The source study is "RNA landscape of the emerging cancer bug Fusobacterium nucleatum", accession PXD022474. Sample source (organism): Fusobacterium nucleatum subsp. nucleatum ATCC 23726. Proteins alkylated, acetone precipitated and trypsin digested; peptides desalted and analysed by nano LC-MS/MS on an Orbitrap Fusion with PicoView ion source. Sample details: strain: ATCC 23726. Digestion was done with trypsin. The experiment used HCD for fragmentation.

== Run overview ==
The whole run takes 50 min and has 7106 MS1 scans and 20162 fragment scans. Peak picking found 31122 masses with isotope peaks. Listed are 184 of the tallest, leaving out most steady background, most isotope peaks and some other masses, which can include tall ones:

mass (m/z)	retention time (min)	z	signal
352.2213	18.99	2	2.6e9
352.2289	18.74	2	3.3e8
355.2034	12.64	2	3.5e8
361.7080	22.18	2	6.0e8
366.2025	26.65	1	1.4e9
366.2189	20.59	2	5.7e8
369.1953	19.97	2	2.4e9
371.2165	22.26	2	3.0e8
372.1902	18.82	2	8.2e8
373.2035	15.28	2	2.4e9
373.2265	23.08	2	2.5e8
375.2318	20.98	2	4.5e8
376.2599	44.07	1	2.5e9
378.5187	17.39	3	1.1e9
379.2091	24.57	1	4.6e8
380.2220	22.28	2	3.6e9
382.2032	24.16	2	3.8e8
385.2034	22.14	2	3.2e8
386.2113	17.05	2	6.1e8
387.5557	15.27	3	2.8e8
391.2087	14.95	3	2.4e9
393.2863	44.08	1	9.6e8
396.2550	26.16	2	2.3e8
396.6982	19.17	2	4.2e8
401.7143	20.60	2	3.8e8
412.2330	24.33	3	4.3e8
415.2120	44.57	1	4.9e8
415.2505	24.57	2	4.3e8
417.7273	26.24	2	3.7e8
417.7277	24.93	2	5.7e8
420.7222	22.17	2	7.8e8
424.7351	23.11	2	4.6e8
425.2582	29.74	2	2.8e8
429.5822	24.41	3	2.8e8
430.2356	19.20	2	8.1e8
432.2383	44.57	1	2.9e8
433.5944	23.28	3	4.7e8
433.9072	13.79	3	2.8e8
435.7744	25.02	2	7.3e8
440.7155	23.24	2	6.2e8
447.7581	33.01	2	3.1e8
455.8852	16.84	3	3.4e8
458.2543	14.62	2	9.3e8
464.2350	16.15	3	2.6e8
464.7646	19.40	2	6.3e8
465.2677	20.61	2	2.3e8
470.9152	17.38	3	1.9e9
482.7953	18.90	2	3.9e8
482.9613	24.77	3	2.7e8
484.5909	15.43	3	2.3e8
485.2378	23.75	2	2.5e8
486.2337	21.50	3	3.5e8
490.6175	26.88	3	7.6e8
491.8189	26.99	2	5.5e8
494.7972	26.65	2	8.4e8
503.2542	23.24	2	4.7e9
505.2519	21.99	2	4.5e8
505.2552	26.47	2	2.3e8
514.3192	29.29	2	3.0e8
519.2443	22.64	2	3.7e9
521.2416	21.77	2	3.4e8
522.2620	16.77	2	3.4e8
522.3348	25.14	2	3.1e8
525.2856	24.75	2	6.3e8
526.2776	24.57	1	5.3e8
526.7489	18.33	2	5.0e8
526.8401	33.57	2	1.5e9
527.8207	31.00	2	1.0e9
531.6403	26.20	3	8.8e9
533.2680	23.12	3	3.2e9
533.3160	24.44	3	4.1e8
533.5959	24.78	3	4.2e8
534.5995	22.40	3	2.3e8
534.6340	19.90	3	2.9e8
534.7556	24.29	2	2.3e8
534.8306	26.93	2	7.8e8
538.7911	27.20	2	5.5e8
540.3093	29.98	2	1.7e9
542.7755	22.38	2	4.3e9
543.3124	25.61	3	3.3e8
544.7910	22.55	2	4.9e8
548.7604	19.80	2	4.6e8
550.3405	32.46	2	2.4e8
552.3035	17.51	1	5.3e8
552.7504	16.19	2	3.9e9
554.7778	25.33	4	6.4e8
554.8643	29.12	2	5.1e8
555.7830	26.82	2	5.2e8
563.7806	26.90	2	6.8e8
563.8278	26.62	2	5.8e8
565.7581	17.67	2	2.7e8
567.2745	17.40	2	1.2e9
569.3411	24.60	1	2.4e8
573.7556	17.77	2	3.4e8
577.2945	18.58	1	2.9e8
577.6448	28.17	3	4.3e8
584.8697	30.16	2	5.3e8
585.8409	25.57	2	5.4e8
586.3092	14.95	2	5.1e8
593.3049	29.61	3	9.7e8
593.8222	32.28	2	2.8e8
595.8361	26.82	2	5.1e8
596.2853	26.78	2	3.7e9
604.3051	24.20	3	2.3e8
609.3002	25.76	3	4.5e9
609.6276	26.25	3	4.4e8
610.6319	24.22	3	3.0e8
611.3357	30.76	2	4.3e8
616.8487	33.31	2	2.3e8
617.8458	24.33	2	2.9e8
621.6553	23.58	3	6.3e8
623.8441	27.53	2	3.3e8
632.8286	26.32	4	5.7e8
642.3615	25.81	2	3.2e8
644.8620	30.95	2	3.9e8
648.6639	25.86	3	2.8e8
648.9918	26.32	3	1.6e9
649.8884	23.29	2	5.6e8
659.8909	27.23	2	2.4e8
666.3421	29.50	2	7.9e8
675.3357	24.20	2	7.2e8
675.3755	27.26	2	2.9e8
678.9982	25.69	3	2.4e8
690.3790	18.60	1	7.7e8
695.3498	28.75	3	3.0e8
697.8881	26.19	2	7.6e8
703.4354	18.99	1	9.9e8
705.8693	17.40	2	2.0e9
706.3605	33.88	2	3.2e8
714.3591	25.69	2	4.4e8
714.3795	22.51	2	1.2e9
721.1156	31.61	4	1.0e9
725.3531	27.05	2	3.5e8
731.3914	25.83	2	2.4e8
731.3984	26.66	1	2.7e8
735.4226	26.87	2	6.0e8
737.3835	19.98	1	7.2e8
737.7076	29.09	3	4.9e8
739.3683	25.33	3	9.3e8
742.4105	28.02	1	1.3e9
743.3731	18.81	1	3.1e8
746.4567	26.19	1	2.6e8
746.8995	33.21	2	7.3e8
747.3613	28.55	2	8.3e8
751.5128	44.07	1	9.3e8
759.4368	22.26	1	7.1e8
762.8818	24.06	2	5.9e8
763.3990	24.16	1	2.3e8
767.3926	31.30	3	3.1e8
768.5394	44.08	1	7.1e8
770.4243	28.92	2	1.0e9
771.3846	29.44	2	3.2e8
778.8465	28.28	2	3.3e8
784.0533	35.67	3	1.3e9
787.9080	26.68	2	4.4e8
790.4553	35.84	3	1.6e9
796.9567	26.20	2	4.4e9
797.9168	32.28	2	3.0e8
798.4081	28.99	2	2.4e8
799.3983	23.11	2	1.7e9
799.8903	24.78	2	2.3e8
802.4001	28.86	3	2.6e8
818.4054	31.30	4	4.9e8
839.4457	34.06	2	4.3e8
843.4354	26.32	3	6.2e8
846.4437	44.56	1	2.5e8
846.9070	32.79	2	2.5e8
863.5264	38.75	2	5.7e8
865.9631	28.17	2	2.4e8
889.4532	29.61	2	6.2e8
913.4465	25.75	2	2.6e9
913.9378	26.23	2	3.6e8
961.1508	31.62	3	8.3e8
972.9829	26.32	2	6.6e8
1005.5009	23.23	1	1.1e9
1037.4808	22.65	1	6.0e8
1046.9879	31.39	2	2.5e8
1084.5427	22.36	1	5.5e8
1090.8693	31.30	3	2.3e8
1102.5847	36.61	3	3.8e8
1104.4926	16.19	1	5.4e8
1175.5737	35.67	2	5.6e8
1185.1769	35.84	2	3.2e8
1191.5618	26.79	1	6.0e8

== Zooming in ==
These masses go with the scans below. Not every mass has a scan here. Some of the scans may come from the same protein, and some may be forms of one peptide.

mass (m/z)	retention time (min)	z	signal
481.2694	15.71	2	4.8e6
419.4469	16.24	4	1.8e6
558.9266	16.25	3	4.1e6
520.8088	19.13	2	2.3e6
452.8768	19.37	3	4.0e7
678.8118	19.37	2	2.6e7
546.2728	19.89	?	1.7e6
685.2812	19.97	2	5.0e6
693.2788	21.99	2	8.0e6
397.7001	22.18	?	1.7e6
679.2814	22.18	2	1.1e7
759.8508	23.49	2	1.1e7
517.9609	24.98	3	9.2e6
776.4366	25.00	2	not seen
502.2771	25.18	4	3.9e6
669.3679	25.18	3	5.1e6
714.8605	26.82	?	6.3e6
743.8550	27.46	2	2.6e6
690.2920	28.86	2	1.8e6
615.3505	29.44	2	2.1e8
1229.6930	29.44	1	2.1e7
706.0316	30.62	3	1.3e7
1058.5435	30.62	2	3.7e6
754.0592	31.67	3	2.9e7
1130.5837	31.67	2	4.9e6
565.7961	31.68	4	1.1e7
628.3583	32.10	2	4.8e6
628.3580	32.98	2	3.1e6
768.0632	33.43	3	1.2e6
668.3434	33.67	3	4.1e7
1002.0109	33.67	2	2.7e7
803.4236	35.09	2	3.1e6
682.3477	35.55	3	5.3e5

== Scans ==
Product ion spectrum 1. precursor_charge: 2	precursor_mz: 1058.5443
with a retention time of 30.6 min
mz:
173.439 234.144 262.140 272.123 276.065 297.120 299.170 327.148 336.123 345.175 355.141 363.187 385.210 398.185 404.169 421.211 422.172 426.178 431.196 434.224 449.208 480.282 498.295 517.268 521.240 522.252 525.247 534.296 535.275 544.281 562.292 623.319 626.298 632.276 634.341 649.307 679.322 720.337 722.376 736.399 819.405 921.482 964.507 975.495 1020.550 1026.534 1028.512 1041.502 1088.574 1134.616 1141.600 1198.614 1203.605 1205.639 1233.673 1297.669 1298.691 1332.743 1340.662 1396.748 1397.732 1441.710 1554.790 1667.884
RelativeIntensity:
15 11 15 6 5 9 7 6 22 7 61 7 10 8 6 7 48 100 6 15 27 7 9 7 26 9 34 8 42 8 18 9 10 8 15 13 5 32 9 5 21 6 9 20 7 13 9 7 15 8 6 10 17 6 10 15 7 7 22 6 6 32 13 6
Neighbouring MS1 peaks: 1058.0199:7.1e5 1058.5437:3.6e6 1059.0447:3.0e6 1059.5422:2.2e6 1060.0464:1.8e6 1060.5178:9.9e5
Interpretation: TSM[+15.9949]LLITHDLGVVAQVC[+57.0215]DK (secure, 99%)
Fragment assignments: 262.140 y2, 272.123 b3-CH4SO, 276.065 internal-C[+57.0215]D, 299.170 internal-VAQ, 336.123 b3, 385.210 b4-CH4SO, 421.211 a4, 422.172 y3, 431.196 b4-H2O, 449.208 b4, 498.295 b5-CH4SO, 521.240 y4, 534.296 a5, 544.281 b5-H2O, 562.292 b5, 632.276 y5-NH3, 720.337 y6, 819.405 y7, 964.507 y17^2+, 975.495 y9, 1028.512 b9, 1088.574 y10, 1134.616 b11-CH4SO, 1141.600 b10, 1198.614 b11, 1203.605 y11, 1340.662 y12, 1396.748 b13, 1441.710 y13, 1554.790 y14, 1667.884 y15

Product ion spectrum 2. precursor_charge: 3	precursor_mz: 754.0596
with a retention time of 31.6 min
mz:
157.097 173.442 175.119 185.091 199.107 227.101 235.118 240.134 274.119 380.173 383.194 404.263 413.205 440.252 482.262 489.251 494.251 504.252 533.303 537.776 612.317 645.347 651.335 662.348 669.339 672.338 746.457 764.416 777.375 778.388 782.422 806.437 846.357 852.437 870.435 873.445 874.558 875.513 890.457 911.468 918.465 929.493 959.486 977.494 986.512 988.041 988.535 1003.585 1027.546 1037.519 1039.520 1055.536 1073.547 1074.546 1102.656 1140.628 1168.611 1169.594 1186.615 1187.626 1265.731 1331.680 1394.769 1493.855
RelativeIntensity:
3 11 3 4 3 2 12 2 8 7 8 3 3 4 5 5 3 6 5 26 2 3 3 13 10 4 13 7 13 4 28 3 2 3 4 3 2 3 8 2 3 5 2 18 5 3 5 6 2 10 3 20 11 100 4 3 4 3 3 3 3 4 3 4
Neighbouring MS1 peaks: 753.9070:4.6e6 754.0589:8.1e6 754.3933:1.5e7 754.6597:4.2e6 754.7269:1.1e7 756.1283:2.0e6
Interpretation: HPYTLGLFGSIPSLDEEKTR (secure, 99%)
Fragment assignments: 157.097 internal-PS-CO, 175.119 y1, 185.091 internal-PS, 235.118 b2, 380.173 b3-H2O, 404.263 y3, 413.205 internal-PSLD, 489.251 y8^2+, 533.303 y4, 537.776 y9^2+, 612.317 b5, 651.335 b6-H2O, 662.348 y5, 669.339 b6, 764.416 b7-H2O, 777.375 y6, 782.422 b7, 873.445 y7-NH3, 890.457 y7, 911.468 b8-H2O, 929.493 b8, 959.486 y8-H2O, 977.494 y8, 986.512 b9, 1055.536 b10-H2O, 1073.547 b10, 1074.546 y9, 1168.611 b11-H2O, 1186.615 b11, 1187.626 y10, 1331.680 y12

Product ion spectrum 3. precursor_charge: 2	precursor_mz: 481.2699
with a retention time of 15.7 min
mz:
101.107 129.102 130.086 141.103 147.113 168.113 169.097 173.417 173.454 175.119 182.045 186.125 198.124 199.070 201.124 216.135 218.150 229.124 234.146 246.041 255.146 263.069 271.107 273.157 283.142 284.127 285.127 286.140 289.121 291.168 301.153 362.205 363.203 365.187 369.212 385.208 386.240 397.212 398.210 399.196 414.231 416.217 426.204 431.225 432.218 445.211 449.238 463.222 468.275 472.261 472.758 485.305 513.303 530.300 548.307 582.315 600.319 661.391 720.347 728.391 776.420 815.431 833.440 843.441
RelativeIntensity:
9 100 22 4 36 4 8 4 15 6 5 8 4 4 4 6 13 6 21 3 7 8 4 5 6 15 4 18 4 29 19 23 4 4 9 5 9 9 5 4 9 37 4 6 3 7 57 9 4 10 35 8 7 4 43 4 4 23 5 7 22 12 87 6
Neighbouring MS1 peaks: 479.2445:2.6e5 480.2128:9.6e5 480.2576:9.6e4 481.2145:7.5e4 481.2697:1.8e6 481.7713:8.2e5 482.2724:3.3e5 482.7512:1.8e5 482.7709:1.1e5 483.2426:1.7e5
Interpretation: KGDIVSAGSK (secure, 99%)
Fragment assignments: 101.107 a1, 129.102 y1-H2O, 130.086 y1-NH3, 147.113 y1, 168.113 b2-H2O, 169.097 b2-NH3, 186.125 b2, 216.135 y2-H2O, 234.146 y2, 273.157 a3, 283.142 b3-H2O, 284.127 b3-NH3, 286.140 internal-GDI, 291.168 y3, 301.153 b3, 362.205 y4, 385.208 internal-GDIV, 397.212 b4-NH3, 431.225 y5-H2O, 449.238 y5, 472.261 prec-H2O^2+, 472.758 prec-NH3^2+, 513.303 b5, 530.300 y6-H2O, 548.307 y6, 661.391 y7, 728.391 b8, 776.420 y8, 815.431 b9, 833.440 y9

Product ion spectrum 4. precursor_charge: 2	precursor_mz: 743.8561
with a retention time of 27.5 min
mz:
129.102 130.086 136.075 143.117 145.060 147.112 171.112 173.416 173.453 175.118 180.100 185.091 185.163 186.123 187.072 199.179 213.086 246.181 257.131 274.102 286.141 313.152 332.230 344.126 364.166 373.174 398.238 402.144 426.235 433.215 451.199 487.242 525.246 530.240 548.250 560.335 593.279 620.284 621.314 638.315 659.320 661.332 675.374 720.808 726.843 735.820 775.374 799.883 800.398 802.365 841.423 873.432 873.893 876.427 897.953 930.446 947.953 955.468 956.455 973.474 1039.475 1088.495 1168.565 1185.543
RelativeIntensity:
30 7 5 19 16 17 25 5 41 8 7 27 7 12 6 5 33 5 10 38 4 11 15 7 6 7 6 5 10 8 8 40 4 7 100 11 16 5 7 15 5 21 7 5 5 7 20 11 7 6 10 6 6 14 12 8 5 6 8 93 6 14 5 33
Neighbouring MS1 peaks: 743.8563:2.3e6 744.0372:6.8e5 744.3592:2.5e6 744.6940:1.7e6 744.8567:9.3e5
Interpretation: GLMPDPTNLPSGC[+57.0215]K (secure, 99%)
Fragment assignments: 129.102 y1-H2O, 130.086 y1-NH3, 143.117 a2, 145.060 internal-SG, 147.112 y1, 171.112 b2, 185.091 internal-PS, 213.086 internal-PD, 313.152 internal-PTN, 344.126 internal-MPD, 364.166 y3, 402.144 internal-PSGC[+57.0215], 426.235 internal-PTNL, 451.199 y4, 487.242 y9^2+, 530.240 y5-H2O, 548.250 y5, 593.279 y11^2+, 638.315 internal-PDPTNL, 661.332 y6, 775.374 y7, 876.427 y8, 955.468 y9-H2O, 956.455 y9-NH3, 973.474 y9, 1088.495 y10, 1185.543 y11

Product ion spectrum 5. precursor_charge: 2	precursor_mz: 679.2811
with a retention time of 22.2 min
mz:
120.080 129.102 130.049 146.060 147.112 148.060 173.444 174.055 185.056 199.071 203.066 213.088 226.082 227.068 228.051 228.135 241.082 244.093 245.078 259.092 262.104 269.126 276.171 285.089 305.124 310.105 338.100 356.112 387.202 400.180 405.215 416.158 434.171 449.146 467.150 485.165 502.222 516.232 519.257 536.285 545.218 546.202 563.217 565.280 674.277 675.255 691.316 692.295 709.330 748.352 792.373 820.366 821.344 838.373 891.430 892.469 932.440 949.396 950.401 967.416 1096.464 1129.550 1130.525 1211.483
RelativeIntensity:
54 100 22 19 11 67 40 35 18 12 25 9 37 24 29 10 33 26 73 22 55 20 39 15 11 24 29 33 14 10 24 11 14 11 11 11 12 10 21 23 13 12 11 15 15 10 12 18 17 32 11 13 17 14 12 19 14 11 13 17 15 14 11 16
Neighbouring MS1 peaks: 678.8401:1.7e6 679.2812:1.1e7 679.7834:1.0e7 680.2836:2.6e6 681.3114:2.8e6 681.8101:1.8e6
Interpretation: FKENW[+3.9949]EEENE (probable, 90%)
Fragment assignments: 120.080 imm F, 130.049 y1-H2O, 148.060 y1, 244.093 y2-H2O, 245.078 y2-NH3, 262.104 y2, 276.171 b2, 387.202 b3-H2O, 405.215 b3, 519.257 b4, 691.316 b5-H2O, 709.330 b5, 820.366 b6-H2O, 821.344 b6-NH3, 838.373 b6, 949.396 b7-H2O, 950.401 b7-H2O iso1, 967.416 b7, 1096.464 b8

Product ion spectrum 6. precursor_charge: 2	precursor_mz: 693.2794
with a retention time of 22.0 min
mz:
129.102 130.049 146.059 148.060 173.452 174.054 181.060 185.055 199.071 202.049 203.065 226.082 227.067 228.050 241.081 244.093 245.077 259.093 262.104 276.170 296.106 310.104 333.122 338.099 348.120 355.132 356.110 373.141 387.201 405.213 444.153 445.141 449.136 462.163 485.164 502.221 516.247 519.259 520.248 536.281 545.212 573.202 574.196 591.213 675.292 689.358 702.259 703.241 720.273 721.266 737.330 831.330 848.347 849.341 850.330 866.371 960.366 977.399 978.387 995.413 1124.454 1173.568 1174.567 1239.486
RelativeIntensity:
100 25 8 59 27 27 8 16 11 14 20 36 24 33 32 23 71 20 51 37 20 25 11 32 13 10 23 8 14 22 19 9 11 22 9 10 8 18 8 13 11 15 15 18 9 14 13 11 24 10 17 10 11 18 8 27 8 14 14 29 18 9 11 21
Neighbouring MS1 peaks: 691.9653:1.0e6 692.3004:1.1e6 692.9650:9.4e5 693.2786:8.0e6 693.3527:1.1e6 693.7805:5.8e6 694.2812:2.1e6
Relative to scan 5, this peptide measures about 28.00 Da heavier. The peaks in common include that scan's b2, b3, b4, y1 and y2. Shifted by that mass: that scan's b5 to 737.330, b6 to 866.371, b7 to 995.413, b8 to 1124.454.
Interpretation: FKENW[+31.9898]EEENE (probable, 90%)
Fragment assignments: 130.049 y1-H2O, 148.060 y1, 244.093 y2-H2O, 245.077 y2-NH3, 262.104 y2, 276.170 b2, 373.141 y3-H2O, 387.201 b3-H2O, 405.213 b3, 444.153 internal-ENW[+31.9898]-H2O, 462.163 internal-ENW[+31.9898], 519.259 b4, 737.330 b5, 848.347 b6-H2O, 849.341 b6-NH3, 866.371 b6, 977.399 b7-H2O, 978.387 b7-NH3, 995.413 b7, 1124.454 b8

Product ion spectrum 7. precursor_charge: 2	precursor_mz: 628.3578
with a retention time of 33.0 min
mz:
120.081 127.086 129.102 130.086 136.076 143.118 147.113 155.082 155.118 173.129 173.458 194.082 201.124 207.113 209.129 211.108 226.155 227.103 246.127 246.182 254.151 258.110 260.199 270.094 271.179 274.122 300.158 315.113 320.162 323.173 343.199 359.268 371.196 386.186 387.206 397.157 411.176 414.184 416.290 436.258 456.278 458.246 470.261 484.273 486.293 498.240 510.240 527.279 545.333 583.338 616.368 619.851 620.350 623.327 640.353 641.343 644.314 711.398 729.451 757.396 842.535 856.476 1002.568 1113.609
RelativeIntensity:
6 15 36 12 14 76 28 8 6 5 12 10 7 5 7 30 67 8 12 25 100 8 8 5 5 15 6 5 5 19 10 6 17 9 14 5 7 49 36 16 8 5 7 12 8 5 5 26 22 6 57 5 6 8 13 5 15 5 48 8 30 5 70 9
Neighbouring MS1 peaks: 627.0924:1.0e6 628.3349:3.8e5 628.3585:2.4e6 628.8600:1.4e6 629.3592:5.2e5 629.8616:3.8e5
Interpretation: [+26.0157]-VQC[+57.0215]LIAEGLVK (probable, 85%)
Fragment assignments: 129.102 y1-H2O, 130.086 y1-NH3, 147.113 y1, 226.155 a2, 246.127 internal-C[+57.0215]L-CO, 246.182 y2, 254.151 b2, 258.110 internal-AEG, 274.122 internal-C[+57.0215]L, 300.158 internal-EGL, 359.268 y3, 371.196 internal-IAEG, 386.186 a3, 387.206 internal-C[+57.0215]LI, 397.157 b3-NH3, 414.184 b3, 416.290 y4, 458.246 internal-C[+57.0215]LIA, 510.240 b4-NH3, 545.333 y5, 616.368 y6, 619.851 prec-NH3^2+, 620.350 prec-NH3^2+ iso1, 623.327 b5-NH3, 640.353 b5, 711.398 b6, 729.451 y7, 842.535 y8, 1002.568 y9, 1113.609 y10-NH3

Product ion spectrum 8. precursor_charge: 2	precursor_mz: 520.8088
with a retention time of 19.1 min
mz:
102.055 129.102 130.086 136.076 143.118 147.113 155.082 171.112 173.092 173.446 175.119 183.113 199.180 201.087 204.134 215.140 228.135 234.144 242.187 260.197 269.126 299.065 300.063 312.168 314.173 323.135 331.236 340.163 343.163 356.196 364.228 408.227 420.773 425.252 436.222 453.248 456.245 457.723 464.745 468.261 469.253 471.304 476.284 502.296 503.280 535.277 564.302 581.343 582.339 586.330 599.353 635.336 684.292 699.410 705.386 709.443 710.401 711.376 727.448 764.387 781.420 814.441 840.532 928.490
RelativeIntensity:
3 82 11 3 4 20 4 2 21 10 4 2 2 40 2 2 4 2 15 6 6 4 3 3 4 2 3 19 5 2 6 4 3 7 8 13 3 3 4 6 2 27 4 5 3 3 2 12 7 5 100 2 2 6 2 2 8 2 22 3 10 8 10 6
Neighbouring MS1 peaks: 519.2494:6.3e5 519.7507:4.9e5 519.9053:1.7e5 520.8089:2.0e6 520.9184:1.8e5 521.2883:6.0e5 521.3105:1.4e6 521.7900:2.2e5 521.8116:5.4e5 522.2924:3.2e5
Interpretation: AEIKPGNALK (secure, 99%)
Fragment assignments: 102.055 imm E, 129.102 y1-H2O, 130.086 y1-NH3, 147.113 y1, 155.082 internal-PG, 173.092 a2, 201.087 b2, 242.187 y2-H2O, 260.197 y2, 269.126 internal-PGN, 314.173 b3, 331.236 y3, 340.163 internal-PGNA, 356.196 internal-GNAL, 364.228 y7^2+, 420.773 y8^2+, 453.248 internal-PGNAL, 476.284 y9-H2O^2+, 502.296 y5, 599.353 y6, 727.448 y7, 781.420 b8, 840.532 y8
Apparently also in the isolation window: INDLDPAKR, charge 2, m/z 521.29; its peaks: 175.119 y1, 228.135 b2, 343.163 b3, 456.245 b4, 471.304 y4, 586.330 y5, 814.441 y7, 928.490 y8

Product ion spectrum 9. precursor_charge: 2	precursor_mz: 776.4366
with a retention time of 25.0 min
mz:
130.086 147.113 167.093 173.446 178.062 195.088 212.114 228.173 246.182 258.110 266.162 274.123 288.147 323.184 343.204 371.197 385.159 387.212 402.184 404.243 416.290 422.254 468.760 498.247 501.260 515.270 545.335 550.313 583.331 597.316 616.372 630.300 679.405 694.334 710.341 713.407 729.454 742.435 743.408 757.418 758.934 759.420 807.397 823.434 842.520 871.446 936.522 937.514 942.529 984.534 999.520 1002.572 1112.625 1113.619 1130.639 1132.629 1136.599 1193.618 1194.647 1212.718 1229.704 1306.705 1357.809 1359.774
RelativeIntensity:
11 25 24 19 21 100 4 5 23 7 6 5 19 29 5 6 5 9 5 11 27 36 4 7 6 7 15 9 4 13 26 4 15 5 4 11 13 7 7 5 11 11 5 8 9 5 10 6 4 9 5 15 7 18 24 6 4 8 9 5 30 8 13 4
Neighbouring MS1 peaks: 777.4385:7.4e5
Relative to scan 7, the neutral mass is about 296.16 Da heavier. Shared peaks include scan 7's y1, y2, y4, y5, y6, y7 and y9. Moved by the same mass: scan 7's b2 to 550.313 (b5 here), b3 to 710.341 (b6 here), b5 to 936.522 (b8 here).
Interpretation: GHKVQC[+57.0215]LIAEGLVK (secure, 99%)
Fragment assignments: 130.086 y1-NH3, 147.113 y1, 167.093 a2, 195.088 b2, 228.173 y2-H2O, 246.182 y2, 258.110 internal-AEG, 266.162 internal-HK, 274.123 internal-C[+57.0215]L, 323.184 b3, 371.197 internal-IAEG, 387.212 internal-C[+57.0215]LI, 402.184 internal-QC[+57.0215]L, 404.243 b4-H2O, 416.290 y4, 422.254 b4, 468.760 b8^2+, 515.270 internal-QC[+57.0215]LI, 545.335 y5, 550.313 b5, 597.316 b11^2+, 616.372 y6, 679.405 y12^2+, 710.341 b6, 729.454 y7, 823.434 b7, 936.522 b8, 1002.572 y9, 1112.625 y10-H2O, 1113.619 y10-NH3, 1130.639 y10, 1136.599 b10, 1193.618 b11, 1229.704 y11, 1306.705 b12, 1357.809 y12

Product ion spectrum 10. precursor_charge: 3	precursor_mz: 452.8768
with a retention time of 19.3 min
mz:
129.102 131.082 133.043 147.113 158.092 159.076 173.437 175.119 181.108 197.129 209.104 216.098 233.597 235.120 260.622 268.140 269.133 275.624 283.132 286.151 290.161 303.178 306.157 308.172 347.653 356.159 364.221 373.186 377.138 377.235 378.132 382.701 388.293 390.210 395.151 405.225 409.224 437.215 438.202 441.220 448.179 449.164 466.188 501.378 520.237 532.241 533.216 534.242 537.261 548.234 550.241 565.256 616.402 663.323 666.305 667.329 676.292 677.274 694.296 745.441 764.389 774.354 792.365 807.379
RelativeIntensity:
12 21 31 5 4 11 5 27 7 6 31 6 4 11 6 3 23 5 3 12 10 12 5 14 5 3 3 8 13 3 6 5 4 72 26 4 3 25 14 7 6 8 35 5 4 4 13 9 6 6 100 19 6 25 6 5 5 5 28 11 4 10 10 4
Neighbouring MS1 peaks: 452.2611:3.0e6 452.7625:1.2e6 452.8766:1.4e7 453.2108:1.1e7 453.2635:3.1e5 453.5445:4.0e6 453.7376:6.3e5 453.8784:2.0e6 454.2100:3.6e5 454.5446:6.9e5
Interpretation: C[+57.0215]PHAVELC[+57.0215]SQR (secure, 99%)
Fragment assignments: 133.043 a1, 158.092 y1-NH3, 175.119 y1, 181.108 internal-HA-CO, 209.104 internal-HA, 216.098 internal-SQ, 233.597 b4^2+, 235.120 internal-PH, 275.624 y4^2+, 283.132 b5^2+, 286.151 y2-NH3, 303.178 y2, 306.157 internal-PHA, 308.172 internal-HAV, 347.653 b6^2+, 373.186 y3-NH3, 377.138 b3-H2O, 390.210 y3, 395.151 b3, 405.225 internal-PHAV, 437.215 y7-H2O^2+, 448.179 b4-H2O, 466.188 b4, 533.216 y4-NH3, 537.261 a5, 550.241 y4, 565.256 b5, 663.323 y5, 666.305 a6, 676.292 b6-H2O, 694.296 b6, 774.354 y6-H2O, 792.365 y6, 807.379 b7

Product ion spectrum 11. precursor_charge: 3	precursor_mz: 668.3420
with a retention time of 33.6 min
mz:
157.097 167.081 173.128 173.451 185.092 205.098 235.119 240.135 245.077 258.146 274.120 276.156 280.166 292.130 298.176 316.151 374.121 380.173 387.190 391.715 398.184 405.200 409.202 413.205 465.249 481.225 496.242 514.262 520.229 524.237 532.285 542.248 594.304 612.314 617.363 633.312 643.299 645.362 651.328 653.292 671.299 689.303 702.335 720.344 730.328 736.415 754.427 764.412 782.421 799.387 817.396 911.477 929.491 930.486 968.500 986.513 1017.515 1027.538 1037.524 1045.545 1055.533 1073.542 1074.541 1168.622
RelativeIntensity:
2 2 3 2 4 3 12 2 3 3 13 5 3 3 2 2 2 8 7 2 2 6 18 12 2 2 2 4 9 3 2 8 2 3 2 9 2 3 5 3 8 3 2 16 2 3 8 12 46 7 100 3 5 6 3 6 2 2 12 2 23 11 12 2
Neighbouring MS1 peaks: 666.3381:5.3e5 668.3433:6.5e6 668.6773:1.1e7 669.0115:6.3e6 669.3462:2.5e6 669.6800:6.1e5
Compared with scan 2, this peptide measures about 257.15 Da lighter. Shared peaks include that scan's b2, b5, b7, b8, b9 and b10. Moved by the same mass: that scan's y4 to 276.156 (y2 here), y5 to 405.200 (y3 here), y6 to 520.229 (y4 here), y7 to 633.312 (y5 here), y8 to 720.344 (y6 here).
Interpretation: HPYTLGLFGSIPSLDEEK (secure, 99%)
Fragment assignments: 157.097 internal-PS-CO, 167.081 internal-PS-H2O, 185.092 internal-PS, 205.098 internal-FG, 235.119 b2, 245.077 internal-DE, 258.146 y2-H2O, 274.120 internal-FGS-H2O, 276.156 y2, 280.166 internal-SIP-H2O, 292.130 internal-FGS, 298.176 internal-SIP, 316.151 internal-SLD, 374.121 internal-DEE, 380.173 b3-H2O, 387.190 y3-H2O, 391.715 b7^2+, 398.184 b3, 405.200 y3, 409.202 y7^2+, 413.205 internal-PSLD, 465.249 b8^2+, 481.225 b4-H2O, 520.229 y4, 542.248 internal-PSLDE, 594.304 b5-H2O, 612.314 b5, 633.312 y5, 645.362 internal-PYTLGL, 651.328 b6-H2O, 702.335 y6-H2O, 720.344 y6, 754.427 a7, 764.412 b7-H2O, 782.421 b7, 799.387 y7-H2O, 817.396 y7, 911.477 b8-H2O, 929.491 b8, 930.486 y8, 968.500 b9-H2O, 986.513 b9, 1017.515 y9, 1045.545 a10, 1055.533 b10-H2O, 1073.542 b10, 1074.541 y10, 1168.622 b11-H2O

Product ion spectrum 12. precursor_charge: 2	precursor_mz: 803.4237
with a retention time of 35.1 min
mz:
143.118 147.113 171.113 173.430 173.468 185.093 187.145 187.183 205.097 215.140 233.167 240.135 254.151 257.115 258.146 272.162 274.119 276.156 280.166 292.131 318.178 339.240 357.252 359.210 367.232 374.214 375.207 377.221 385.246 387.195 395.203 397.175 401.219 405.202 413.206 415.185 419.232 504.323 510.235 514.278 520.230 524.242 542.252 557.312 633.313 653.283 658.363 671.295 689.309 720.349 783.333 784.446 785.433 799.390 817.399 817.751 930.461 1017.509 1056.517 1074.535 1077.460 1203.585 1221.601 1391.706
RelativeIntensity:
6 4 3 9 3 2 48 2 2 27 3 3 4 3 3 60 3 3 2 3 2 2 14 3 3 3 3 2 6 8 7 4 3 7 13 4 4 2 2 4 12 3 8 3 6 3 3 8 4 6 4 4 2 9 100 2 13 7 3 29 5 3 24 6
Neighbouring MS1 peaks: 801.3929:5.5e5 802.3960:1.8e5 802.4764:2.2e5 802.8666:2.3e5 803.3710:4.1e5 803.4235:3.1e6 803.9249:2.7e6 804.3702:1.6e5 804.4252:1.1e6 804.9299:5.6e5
Compared with scan 11, this peptide measures about 397.17 Da lighter. Shared peaks include that scan's y2, y3, y4, y5, y6, y7, y9 and y10. Moved by the same mass: scan 11's b5 to 215.140 (b2 here), b7 to 385.246 (b4 here).
Interpretation: TLGLFGSIPSLDEEK (secure, 99%)
Fragment assignments: 143.118 internal-LG-CO, 147.113 y1, 171.113 internal-LG, 185.093 internal-PS, 187.145 a2, 205.097 internal-FG, 215.140 b2, 254.151 b3-H2O, 258.146 y2-H2O, 272.162 b3, 274.119 internal-FGS-H2O, 276.156 y2, 292.131 internal-FGS, 357.252 a4, 367.232 b4-H2O, 375.207 internal-GLFG, 385.246 b4, 387.195 y3-H2O, 405.202 y3, 413.206 internal-PSLD, 520.230 y4, 542.252 internal-PSLDE, 633.313 y5, 658.363 b7-H2O, 671.295 internal-PSLDEE, 720.349 y6, 799.390 y7-H2O, 817.399 y7, 1017.509 y9, 1056.517 y10-H2O, 1074.535 y10, 1203.585 y11-H2O, 1221.601 y11, 1391.706 y13

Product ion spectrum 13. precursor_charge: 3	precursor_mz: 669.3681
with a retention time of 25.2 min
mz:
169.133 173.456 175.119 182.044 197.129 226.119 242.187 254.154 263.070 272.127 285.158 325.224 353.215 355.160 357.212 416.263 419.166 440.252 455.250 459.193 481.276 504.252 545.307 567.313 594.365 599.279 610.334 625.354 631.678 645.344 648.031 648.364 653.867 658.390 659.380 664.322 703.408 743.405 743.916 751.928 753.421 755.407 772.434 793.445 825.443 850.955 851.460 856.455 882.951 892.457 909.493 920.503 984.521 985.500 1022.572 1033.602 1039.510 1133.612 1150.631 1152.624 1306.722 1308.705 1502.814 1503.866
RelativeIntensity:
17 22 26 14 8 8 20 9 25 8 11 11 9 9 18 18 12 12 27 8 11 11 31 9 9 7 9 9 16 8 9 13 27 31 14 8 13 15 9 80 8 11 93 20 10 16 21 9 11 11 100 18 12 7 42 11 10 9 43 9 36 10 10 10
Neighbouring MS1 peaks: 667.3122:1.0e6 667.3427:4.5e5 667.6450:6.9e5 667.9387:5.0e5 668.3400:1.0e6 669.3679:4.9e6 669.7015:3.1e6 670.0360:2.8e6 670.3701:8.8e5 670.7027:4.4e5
Interpretation: LKDM[+15.9949]PVGVQIHNIELQR (secure, 99%)
Fragment assignments: 169.133 internal-PV-CO, 175.119 y1, 197.129 internal-PV, 242.187 b2, 263.070 internal-DM[+15.9949], 285.158 internal-GVQ, 357.212 b3, 416.263 y3, 440.252 b4-CH4SO, 455.250 y7^2+, 459.193 internal-DM[+15.9949]PV, 481.276 internal-PVGVQ, 504.252 b4, 545.307 y4, 567.313 y9-NH3^2+, 594.365 internal-PVGVQI, 625.354 y10^2+, 631.678 y16^3+, 645.344 y11-NH3^2+, 648.031 prec-CH4SO^3+, 648.364 prec-CH4SO^3+ iso1, 653.867 y11^2+, 658.390 y5, 703.408 y12^2+, 743.405 y13-NH3^2+, 751.928 y13^2+, 755.407 y6-NH3, 772.434 y6, 793.445 y14-CH4SO^2+, 825.443 y14^2+, 850.955 y15-CH4SO^2+, 851.460 y15-CH4SO^2+ iso1, 856.455 b8, 882.951 y15^2+, 892.457 y7-NH3, 909.493 y7, 984.521 b9, 1022.572 y8, 1033.602 b10-CH4SO, 1133.612 y9-NH3, 1150.631 y9, 1306.722 y11

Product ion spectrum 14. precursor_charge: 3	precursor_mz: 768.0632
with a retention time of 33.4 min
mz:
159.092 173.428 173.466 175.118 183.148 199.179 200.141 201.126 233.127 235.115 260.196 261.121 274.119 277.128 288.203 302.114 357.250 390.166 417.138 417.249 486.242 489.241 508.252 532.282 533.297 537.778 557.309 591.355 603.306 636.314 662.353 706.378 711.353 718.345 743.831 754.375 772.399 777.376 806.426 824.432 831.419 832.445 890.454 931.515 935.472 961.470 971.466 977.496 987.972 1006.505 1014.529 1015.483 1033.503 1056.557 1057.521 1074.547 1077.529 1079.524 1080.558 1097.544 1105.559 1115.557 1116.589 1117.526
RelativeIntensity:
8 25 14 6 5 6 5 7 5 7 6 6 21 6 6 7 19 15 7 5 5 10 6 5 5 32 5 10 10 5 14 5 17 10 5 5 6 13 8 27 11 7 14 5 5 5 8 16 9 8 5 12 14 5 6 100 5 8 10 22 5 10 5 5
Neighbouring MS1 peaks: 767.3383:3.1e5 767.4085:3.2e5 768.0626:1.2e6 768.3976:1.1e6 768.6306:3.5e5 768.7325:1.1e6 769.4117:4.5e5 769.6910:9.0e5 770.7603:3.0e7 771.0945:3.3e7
Relative to scan 2, the neutral mass is about 42.01 Da heavier. Shared peaks include that scan's y4, y5, y6, y7, y8, y8^2+, y9 and y9^2+. Moved by the same mass: that scan's b2 to 277.128, b6 to 711.353, b7 to 824.432, b10 to 1115.557.
Interpretation: [+42.0106]-HPYTLGLFGSIPSLDEEKTR (favoured, 70%)
Fragment assignments: 175.118 y1, 201.126 internal-SI, 277.128 b2, 489.241 y8^2+, 533.297 y4, 537.778 y9^2+, 636.314 b5-H2O, 662.353 y5, 711.353 b6, 777.376 y6, 806.426 b7-H2O, 824.432 b7, 890.454 y7, 977.496 y8, 1057.521 y9-NH3, 1074.547 y9, 1097.544 b10-H2O, 1115.557 b10

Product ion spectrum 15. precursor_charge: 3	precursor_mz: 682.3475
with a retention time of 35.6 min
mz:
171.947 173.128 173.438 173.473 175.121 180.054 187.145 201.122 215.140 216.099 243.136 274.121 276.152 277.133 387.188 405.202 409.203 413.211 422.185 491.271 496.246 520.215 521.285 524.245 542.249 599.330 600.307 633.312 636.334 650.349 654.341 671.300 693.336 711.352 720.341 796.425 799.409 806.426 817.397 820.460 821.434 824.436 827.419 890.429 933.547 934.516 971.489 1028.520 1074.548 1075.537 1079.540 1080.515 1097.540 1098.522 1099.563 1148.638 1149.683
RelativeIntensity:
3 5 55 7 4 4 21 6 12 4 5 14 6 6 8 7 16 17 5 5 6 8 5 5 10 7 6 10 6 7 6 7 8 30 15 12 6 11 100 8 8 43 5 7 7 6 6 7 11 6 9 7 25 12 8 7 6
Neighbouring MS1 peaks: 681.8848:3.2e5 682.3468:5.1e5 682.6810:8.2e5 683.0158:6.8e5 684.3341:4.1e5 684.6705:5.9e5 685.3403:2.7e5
Relative to scan 11, the neutral mass is about 42.02 Da heavier. Shared peaks include scan 11's y2, y3, y5, y6, y7, y7^2+ and y10. Moved by the same mass: scan 11's b2 to 277.133, b7 to 824.436, b8 to 971.489, b9 to 1028.520.
Interpretation: [+42.0106]-HPYTLGLFGSIPSLDEEK (favoured, 75%)
Fragment assignments: 173.128 internal-SI-CO, 187.145 internal-TL-CO, 201.122 internal-SI, 215.140 internal-TL, 276.152 y2, 277.133 b2, 387.188 y3-H2O, 405.202 y3, 409.203 y7^2+, 422.185 b3-H2O, 520.215 y4, 542.249 internal-PSLDE, 633.312 y5, 654.341 b12-H2O^2+, 693.336 b6-H2O, 711.352 b6, 720.341 y6, 806.426 b7-H2O, 817.397 y7, 824.436 b7, 971.489 b8, 1028.520 b9, 1074.548 y10, 1097.540 b10-H2O

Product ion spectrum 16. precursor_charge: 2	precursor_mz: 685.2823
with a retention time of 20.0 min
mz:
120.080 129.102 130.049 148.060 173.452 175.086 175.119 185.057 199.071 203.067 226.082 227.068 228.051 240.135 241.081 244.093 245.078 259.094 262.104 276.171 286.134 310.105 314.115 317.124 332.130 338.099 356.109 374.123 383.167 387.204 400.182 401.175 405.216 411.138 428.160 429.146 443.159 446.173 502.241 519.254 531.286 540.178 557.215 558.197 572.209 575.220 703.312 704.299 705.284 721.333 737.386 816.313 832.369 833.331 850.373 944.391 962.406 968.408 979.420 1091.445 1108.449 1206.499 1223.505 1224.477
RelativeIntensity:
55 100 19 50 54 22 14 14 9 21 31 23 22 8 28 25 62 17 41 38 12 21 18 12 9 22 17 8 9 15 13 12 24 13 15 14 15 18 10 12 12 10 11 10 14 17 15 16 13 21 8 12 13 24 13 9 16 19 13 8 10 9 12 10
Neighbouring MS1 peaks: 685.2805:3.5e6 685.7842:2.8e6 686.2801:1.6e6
Compared with scan 5, this peptide measures about 12.00 Da heavier. Recurring here: scan 5's b2, b3, b4, y1 and y2. Moved by the same mass: that scan's b5 to 721.333, b6 to 850.373, b7 to 979.420, b8 to 1108.449.
Interpretation: FKENW[+15.9949]EEENE (probable, 90%)
Fragment assignments: 120.080 imm F, 130.049 y1-H2O, 148.060 y1, 244.093 y2-H2O, 245.078 y2-NH3, 262.104 y2, 276.171 b2, 374.123 y3-NH3, 387.204 b3-H2O, 405.216 b3, 519.254 b4, 703.312 b5-H2O, 704.299 b5-NH3, 721.333 b5, 832.369 b6-H2O, 850.373 b6, 962.406 b7-NH3, 979.420 b7, 1091.445 b8-NH3, 1108.449 b8

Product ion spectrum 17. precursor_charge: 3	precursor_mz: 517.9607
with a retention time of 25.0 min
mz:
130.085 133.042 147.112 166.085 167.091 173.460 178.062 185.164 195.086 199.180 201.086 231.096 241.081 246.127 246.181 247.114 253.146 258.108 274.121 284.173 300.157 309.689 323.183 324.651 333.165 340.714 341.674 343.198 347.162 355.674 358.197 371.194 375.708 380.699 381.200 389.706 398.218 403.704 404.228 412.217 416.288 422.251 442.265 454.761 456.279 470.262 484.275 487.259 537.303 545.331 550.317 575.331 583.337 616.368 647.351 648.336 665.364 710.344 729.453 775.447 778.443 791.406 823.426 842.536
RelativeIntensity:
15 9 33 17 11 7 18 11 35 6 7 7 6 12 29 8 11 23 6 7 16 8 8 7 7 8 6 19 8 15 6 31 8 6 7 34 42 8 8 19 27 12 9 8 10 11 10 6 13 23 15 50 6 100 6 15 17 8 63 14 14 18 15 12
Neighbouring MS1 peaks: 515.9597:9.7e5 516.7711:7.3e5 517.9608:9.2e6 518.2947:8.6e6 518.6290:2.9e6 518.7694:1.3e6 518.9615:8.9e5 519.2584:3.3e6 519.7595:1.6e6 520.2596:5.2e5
Same neutral mass as scan 9, at another charge and at about the same time. Recurring here: that scan's b6, b7, y1, y2, y4, y5, y6 and y7.
Interpretation: GHKVQC[+57.0215]LIAEGLVK (secure, 99%)
Fragment assignments: 130.085 y1-NH3, 133.042 imm C(cam), 147.112 y1, 167.091 a2, 195.086 b2, 201.086 internal-AE, 246.127 internal-C[+57.0215]L-CO, 246.181 y2, 258.108 internal-AEG, 274.121 internal-C[+57.0215]L, 300.157 internal-EGL, 323.183 b3, 347.162 b6-NH3^2+, 355.674 b6^2+, 371.194 internal-IAEG, 403.704 b7-NH3^2+, 412.217 b7^2+, 416.288 y4, 422.251 b4, 545.331 y5, 616.368 y6, 710.344 b6, 729.453 y7, 823.426 b7, 842.536 y8

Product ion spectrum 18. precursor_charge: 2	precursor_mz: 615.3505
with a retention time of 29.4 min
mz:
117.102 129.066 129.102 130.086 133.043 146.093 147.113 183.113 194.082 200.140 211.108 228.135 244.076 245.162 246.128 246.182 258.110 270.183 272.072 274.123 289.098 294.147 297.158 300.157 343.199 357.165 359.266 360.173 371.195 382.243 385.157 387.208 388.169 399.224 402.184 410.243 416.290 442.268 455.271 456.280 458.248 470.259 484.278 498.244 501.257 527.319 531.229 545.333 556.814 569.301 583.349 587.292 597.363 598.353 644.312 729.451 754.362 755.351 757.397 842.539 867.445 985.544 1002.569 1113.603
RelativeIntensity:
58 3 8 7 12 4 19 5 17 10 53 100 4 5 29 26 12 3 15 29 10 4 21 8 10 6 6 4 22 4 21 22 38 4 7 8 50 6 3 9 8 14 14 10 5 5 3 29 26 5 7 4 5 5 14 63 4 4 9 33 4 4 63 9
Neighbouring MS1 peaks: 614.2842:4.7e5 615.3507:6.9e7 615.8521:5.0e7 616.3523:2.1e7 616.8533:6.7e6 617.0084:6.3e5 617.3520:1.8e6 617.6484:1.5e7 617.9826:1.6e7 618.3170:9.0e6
Compared with scan 7, this peptide measures about 26.01 Da lighter. Shared peaks include scan 7's y1, y2, y3, y4, y5, y7, y8 and y9. Moved by the same mass: that scan's b2 to 228.135, b3 to 388.169.
Interpretation: VQC[+57.0215]LIAEGLVK (secure, 99%)
Fragment assignments: 129.102 y1-H2O, 130.086 y1-NH3, 133.043 imm C(cam), 147.113 y1, 200.140 a2, 211.108 b2-NH3, 228.135 b2, 246.128 internal-C[+57.0215]L-CO, 246.182 y2, 258.110 internal-AEG, 270.183 internal-GLV, 274.123 internal-C[+57.0215]L, 289.098 internal-QC[+57.0215], 300.157 internal-EGL, 359.266 y3, 360.173 a3, 371.195 internal-IAEG, 387.208 internal-C[+57.0215]LI, 388.169 b3, 399.224 internal-EGLV, 402.184 internal-QC[+57.0215]L, 416.290 y4, 458.248 internal-C[+57.0215]LIA, 501.257 b4, 527.319 y5-H2O, 545.333 y5, 556.814 y10-H2O^2+, 598.353 y6-H2O, 729.451 y7, 842.539 y8, 985.544 y9-NH3, 1002.569 y9, 1113.603 y10-NH3

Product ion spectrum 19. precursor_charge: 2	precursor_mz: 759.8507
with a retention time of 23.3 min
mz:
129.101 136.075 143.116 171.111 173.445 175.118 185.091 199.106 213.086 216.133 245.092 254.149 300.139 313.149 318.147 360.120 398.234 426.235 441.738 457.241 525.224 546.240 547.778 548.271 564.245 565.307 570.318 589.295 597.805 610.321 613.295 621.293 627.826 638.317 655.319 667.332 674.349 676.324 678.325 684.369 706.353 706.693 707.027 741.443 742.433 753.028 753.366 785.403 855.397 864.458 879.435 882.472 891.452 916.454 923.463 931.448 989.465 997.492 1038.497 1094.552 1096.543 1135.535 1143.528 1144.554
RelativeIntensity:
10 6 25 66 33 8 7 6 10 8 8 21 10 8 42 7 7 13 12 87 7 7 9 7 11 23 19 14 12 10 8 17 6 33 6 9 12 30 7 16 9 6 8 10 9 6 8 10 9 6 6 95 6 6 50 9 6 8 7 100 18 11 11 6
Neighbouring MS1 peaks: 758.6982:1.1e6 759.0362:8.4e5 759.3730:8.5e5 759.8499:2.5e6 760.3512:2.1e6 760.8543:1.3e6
Interpretation: none found

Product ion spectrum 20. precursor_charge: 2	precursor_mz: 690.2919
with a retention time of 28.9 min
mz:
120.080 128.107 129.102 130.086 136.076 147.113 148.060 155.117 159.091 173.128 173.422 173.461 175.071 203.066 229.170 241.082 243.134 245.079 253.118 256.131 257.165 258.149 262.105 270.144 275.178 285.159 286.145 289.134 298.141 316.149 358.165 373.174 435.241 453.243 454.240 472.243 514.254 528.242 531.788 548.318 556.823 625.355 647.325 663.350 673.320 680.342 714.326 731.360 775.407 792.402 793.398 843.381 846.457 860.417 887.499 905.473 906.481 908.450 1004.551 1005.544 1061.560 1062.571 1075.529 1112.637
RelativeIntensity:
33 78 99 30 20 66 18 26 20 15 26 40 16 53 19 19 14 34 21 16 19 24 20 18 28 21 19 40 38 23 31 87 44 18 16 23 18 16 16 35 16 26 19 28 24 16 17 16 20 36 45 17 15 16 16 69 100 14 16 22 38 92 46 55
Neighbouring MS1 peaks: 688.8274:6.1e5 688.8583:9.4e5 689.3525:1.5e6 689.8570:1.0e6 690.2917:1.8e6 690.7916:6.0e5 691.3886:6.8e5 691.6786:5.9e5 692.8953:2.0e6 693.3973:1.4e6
Interpretation: [+26.0157]-FKENWEEENE (outside chance, 35%)
Fragment assignments: 120.080 imm F, 148.060 y1, 159.091 imm W, 245.079 y2-NH3, 262.105 y2, 285.159 b2-NH3, 528.242 b4-NH3, 714.326 b5-NH3, 731.360 b5, 843.381 b6-NH3

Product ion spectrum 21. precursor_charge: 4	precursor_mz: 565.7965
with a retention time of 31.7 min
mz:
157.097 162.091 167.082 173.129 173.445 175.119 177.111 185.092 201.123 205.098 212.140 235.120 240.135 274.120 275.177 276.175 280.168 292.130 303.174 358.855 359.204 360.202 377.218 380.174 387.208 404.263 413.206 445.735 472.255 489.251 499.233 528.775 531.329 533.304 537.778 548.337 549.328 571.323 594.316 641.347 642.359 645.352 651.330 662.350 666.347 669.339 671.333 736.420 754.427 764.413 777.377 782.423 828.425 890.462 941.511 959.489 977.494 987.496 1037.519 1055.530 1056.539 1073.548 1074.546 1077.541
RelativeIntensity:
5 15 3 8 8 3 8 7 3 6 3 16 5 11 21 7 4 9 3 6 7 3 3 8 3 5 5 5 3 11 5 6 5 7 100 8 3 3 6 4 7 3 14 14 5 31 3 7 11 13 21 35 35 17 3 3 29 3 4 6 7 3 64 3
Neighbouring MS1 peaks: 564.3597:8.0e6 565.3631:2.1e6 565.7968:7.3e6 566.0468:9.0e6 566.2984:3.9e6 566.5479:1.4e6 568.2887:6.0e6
Same neutral mass as scan 2, in a different charge state and at about the same time. Shared peaks include that scan's y4, y5, y6, y7, y8, y8^2+, y9 and y9^2+.
Interpretation: HPYTLGLFGSIPSLDEEKTR (secure, 99%)
Fragment assignments: 157.097 internal-PS-CO, 167.082 internal-PS-H2O, 173.129 internal-SI-CO, 175.119 y1, 185.092 internal-PS, 201.123 internal-SI, 205.098 internal-FG, 235.120 b2, 274.120 internal-FGS-H2O, 292.130 internal-FGS, 358.855 y9^3+, 380.174 b3-H2O, 404.263 y3, 413.206 internal-PSLD, 445.735 y7^2+, 489.251 y8^2+, 499.233 b4, 528.775 y9-H2O^2+, 533.304 y4, 537.778 y9^2+, 594.316 y10^2+, 641.347 a6, 651.330 b6-H2O, 662.350 y5, 666.347 y12^2+, 669.339 b6, 754.427 a7, 764.413 b7-H2O, 777.377 y6, 782.423 b7, 890.462 y7, 959.489 y8-H2O, 977.494 y8, 1055.530 b10-H2O, 1056.539 y9-H2O, 1073.548 b10, 1074.546 y9

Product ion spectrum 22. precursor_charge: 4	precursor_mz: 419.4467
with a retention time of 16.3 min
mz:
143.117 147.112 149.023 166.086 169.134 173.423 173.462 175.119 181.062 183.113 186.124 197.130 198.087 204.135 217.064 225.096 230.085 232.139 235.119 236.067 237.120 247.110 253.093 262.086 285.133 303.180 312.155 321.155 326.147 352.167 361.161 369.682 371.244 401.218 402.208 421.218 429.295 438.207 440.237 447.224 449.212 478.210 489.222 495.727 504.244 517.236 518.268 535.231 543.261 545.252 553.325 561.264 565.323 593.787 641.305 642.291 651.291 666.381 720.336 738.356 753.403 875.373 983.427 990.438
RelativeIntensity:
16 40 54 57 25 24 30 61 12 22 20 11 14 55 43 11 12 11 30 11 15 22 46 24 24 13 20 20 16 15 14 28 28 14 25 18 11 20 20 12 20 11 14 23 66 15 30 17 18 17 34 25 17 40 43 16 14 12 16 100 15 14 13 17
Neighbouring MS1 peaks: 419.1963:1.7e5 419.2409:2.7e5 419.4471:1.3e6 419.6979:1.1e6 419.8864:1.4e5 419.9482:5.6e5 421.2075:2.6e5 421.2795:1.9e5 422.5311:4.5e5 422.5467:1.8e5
Interpretation: GAVM[+15.9949]NPVDHPHGGGEGK (secure, 99%)
Fragment assignments: 147.112 y1, 186.124 y2-H2O, 204.135 y2, 312.155 y7-H2O^2+, 321.155 y7^2+, 369.682 y8^2+, 438.207 y9^2+, 447.224 y5, 489.222 b5, 495.727 y10^2+, 504.244 y6, 535.231 internal-PHGGGE, 545.252 y11^2+, 593.787 y12^2+, 641.305 y7, 642.291 y13-NH3^2+, 720.336 y8-H2O, 738.356 y8, 990.438 y10

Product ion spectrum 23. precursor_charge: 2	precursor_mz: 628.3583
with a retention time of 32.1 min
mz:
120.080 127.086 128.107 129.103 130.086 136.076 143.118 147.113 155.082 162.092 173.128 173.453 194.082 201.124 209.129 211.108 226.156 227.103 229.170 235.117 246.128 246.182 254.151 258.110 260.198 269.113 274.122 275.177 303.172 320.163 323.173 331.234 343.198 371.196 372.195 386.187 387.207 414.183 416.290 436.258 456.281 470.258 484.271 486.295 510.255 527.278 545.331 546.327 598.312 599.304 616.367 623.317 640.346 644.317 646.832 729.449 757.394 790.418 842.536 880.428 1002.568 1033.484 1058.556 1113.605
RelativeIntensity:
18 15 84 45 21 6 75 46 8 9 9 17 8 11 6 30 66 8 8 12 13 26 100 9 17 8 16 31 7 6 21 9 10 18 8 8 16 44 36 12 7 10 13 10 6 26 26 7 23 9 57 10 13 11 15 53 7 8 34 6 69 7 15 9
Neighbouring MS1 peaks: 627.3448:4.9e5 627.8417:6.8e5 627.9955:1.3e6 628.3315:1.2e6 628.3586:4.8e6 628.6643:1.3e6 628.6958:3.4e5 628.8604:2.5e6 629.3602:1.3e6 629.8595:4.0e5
Same precursor as scan 7. Shared peaks include that scan's y1, y2, y4, y5, y6, y7, y8 and y9.
Interpretation: [+26.0157]-VQC[+57.0215]LIAEGLVK (probable, 90%)
Fragment assignments: 129.103 y1-H2O, 130.086 y1-NH3, 147.113 y1, 226.156 a2, 246.128 internal-C[+57.0215]L-CO, 246.182 y2, 254.151 b2, 258.110 internal-AEG, 274.122 internal-C[+57.0215]L, 371.196 internal-IAEG, 386.187 a3, 387.207 internal-C[+57.0215]LI, 414.183 b3, 416.290 y4, 545.331 y5, 616.367 y6, 623.317 b5-NH3, 640.346 b5, 729.449 y7, 842.536 y8, 880.428 b8-NH3, 1002.568 y9, 1113.605 y10-NH3

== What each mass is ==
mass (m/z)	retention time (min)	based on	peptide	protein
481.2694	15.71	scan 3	KGDIVSAGSK	rplB
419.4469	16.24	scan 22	GAVM[+15.9949]NPVDHPHGGGEGK	rplB
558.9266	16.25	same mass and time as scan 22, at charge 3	GAVM[+15.9949]NPVDHPHGGGEGK	rplB
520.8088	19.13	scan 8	AEIKPGNALK	rplB
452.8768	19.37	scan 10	C[+57.0215]PHAVELC[+57.0215]SQR	oppD2
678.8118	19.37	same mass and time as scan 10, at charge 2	C[+57.0215]PHAVELC[+57.0215]SQR	oppD2
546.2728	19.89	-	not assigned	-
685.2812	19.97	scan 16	FKENW[+15.9949]EEENE	oppD2
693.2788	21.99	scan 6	FKENW[+31.9898]EEENE	oppD2
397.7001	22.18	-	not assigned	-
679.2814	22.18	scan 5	FKENW[+3.9949]EEENE	oppD2
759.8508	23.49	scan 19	not assigned	-
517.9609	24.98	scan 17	GHKVQC[+57.0215]LIAEGLVK	oppD2
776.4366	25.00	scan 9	GHKVQC[+57.0215]LIAEGLVK	oppD2
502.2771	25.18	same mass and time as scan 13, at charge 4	LKDM[+15.9949]PVGVQIHNIELQR	rplB
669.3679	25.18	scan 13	LKDM[+15.9949]PVGVQIHNIELQR	rplB
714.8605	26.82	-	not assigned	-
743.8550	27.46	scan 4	GLMPDPTNLPSGC[+57.0215]K	oppD2
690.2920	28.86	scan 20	[+26.0157]-FKENWEEENE (only a guess)	oppD2, if the peptide is right
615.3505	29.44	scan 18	VQC[+57.0215]LIAEGLVK	oppD2
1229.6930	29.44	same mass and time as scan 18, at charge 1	VQC[+57.0215]LIAEGLVK	oppD2
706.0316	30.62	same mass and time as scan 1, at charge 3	TSM[+15.9949]LLITHDLGVVAQVC[+57.0215]DK	oppD2
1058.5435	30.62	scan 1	TSM[+15.9949]LLITHDLGVVAQVC[+57.0215]DK	oppD2
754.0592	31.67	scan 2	HPYTLGLFGSIPSLDEEKTR	oppD2
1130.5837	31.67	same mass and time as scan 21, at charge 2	HPYTLGLFGSIPSLDEEKTR	oppD2
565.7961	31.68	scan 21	HPYTLGLFGSIPSLDEEKTR	oppD2
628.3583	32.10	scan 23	[+26.0157]-VQC[+57.0215]LIAEGLVK	oppD2
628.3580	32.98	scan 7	[+26.0157]-VQC[+57.0215]LIAEGLVK	oppD2
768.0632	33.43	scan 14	[+42.0106]-HPYTLGLFGSIPSLDEEKTR (uncertain)	oppD2, if the peptide is right
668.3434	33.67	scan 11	HPYTLGLFGSIPSLDEEK	oppD2
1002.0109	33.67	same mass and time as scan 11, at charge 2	HPYTLGLFGSIPSLDEEK	oppD2
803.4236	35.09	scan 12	TLGLFGSIPSLDEEK	oppD2
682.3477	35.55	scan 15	[+42.0106]-HPYTLGLFGSIPSLDEEK (uncertain)	oppD2, if the peptide is right

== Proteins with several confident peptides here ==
- Scans 1, 2, 4, 5, 6, 7, 9, 10, 11, 12, 16, 17, 18, 21 and 23: 9 peptides of ABC transporter, ATP-binding protein (oppD2, D5RBV0). These scans cover residues 207-225, 249-268, 274-287, 292-302 and 312-335 of its 335 residues. Scans 14, 15 and 20 may belong here too.
- Scans 3, 8, 13 and 22: 4 peptides of Large ribosomal subunit protein uL2 (rplB, Q8RIF8). These scans cover residues 112-148 and 222-238 of its 276 residues.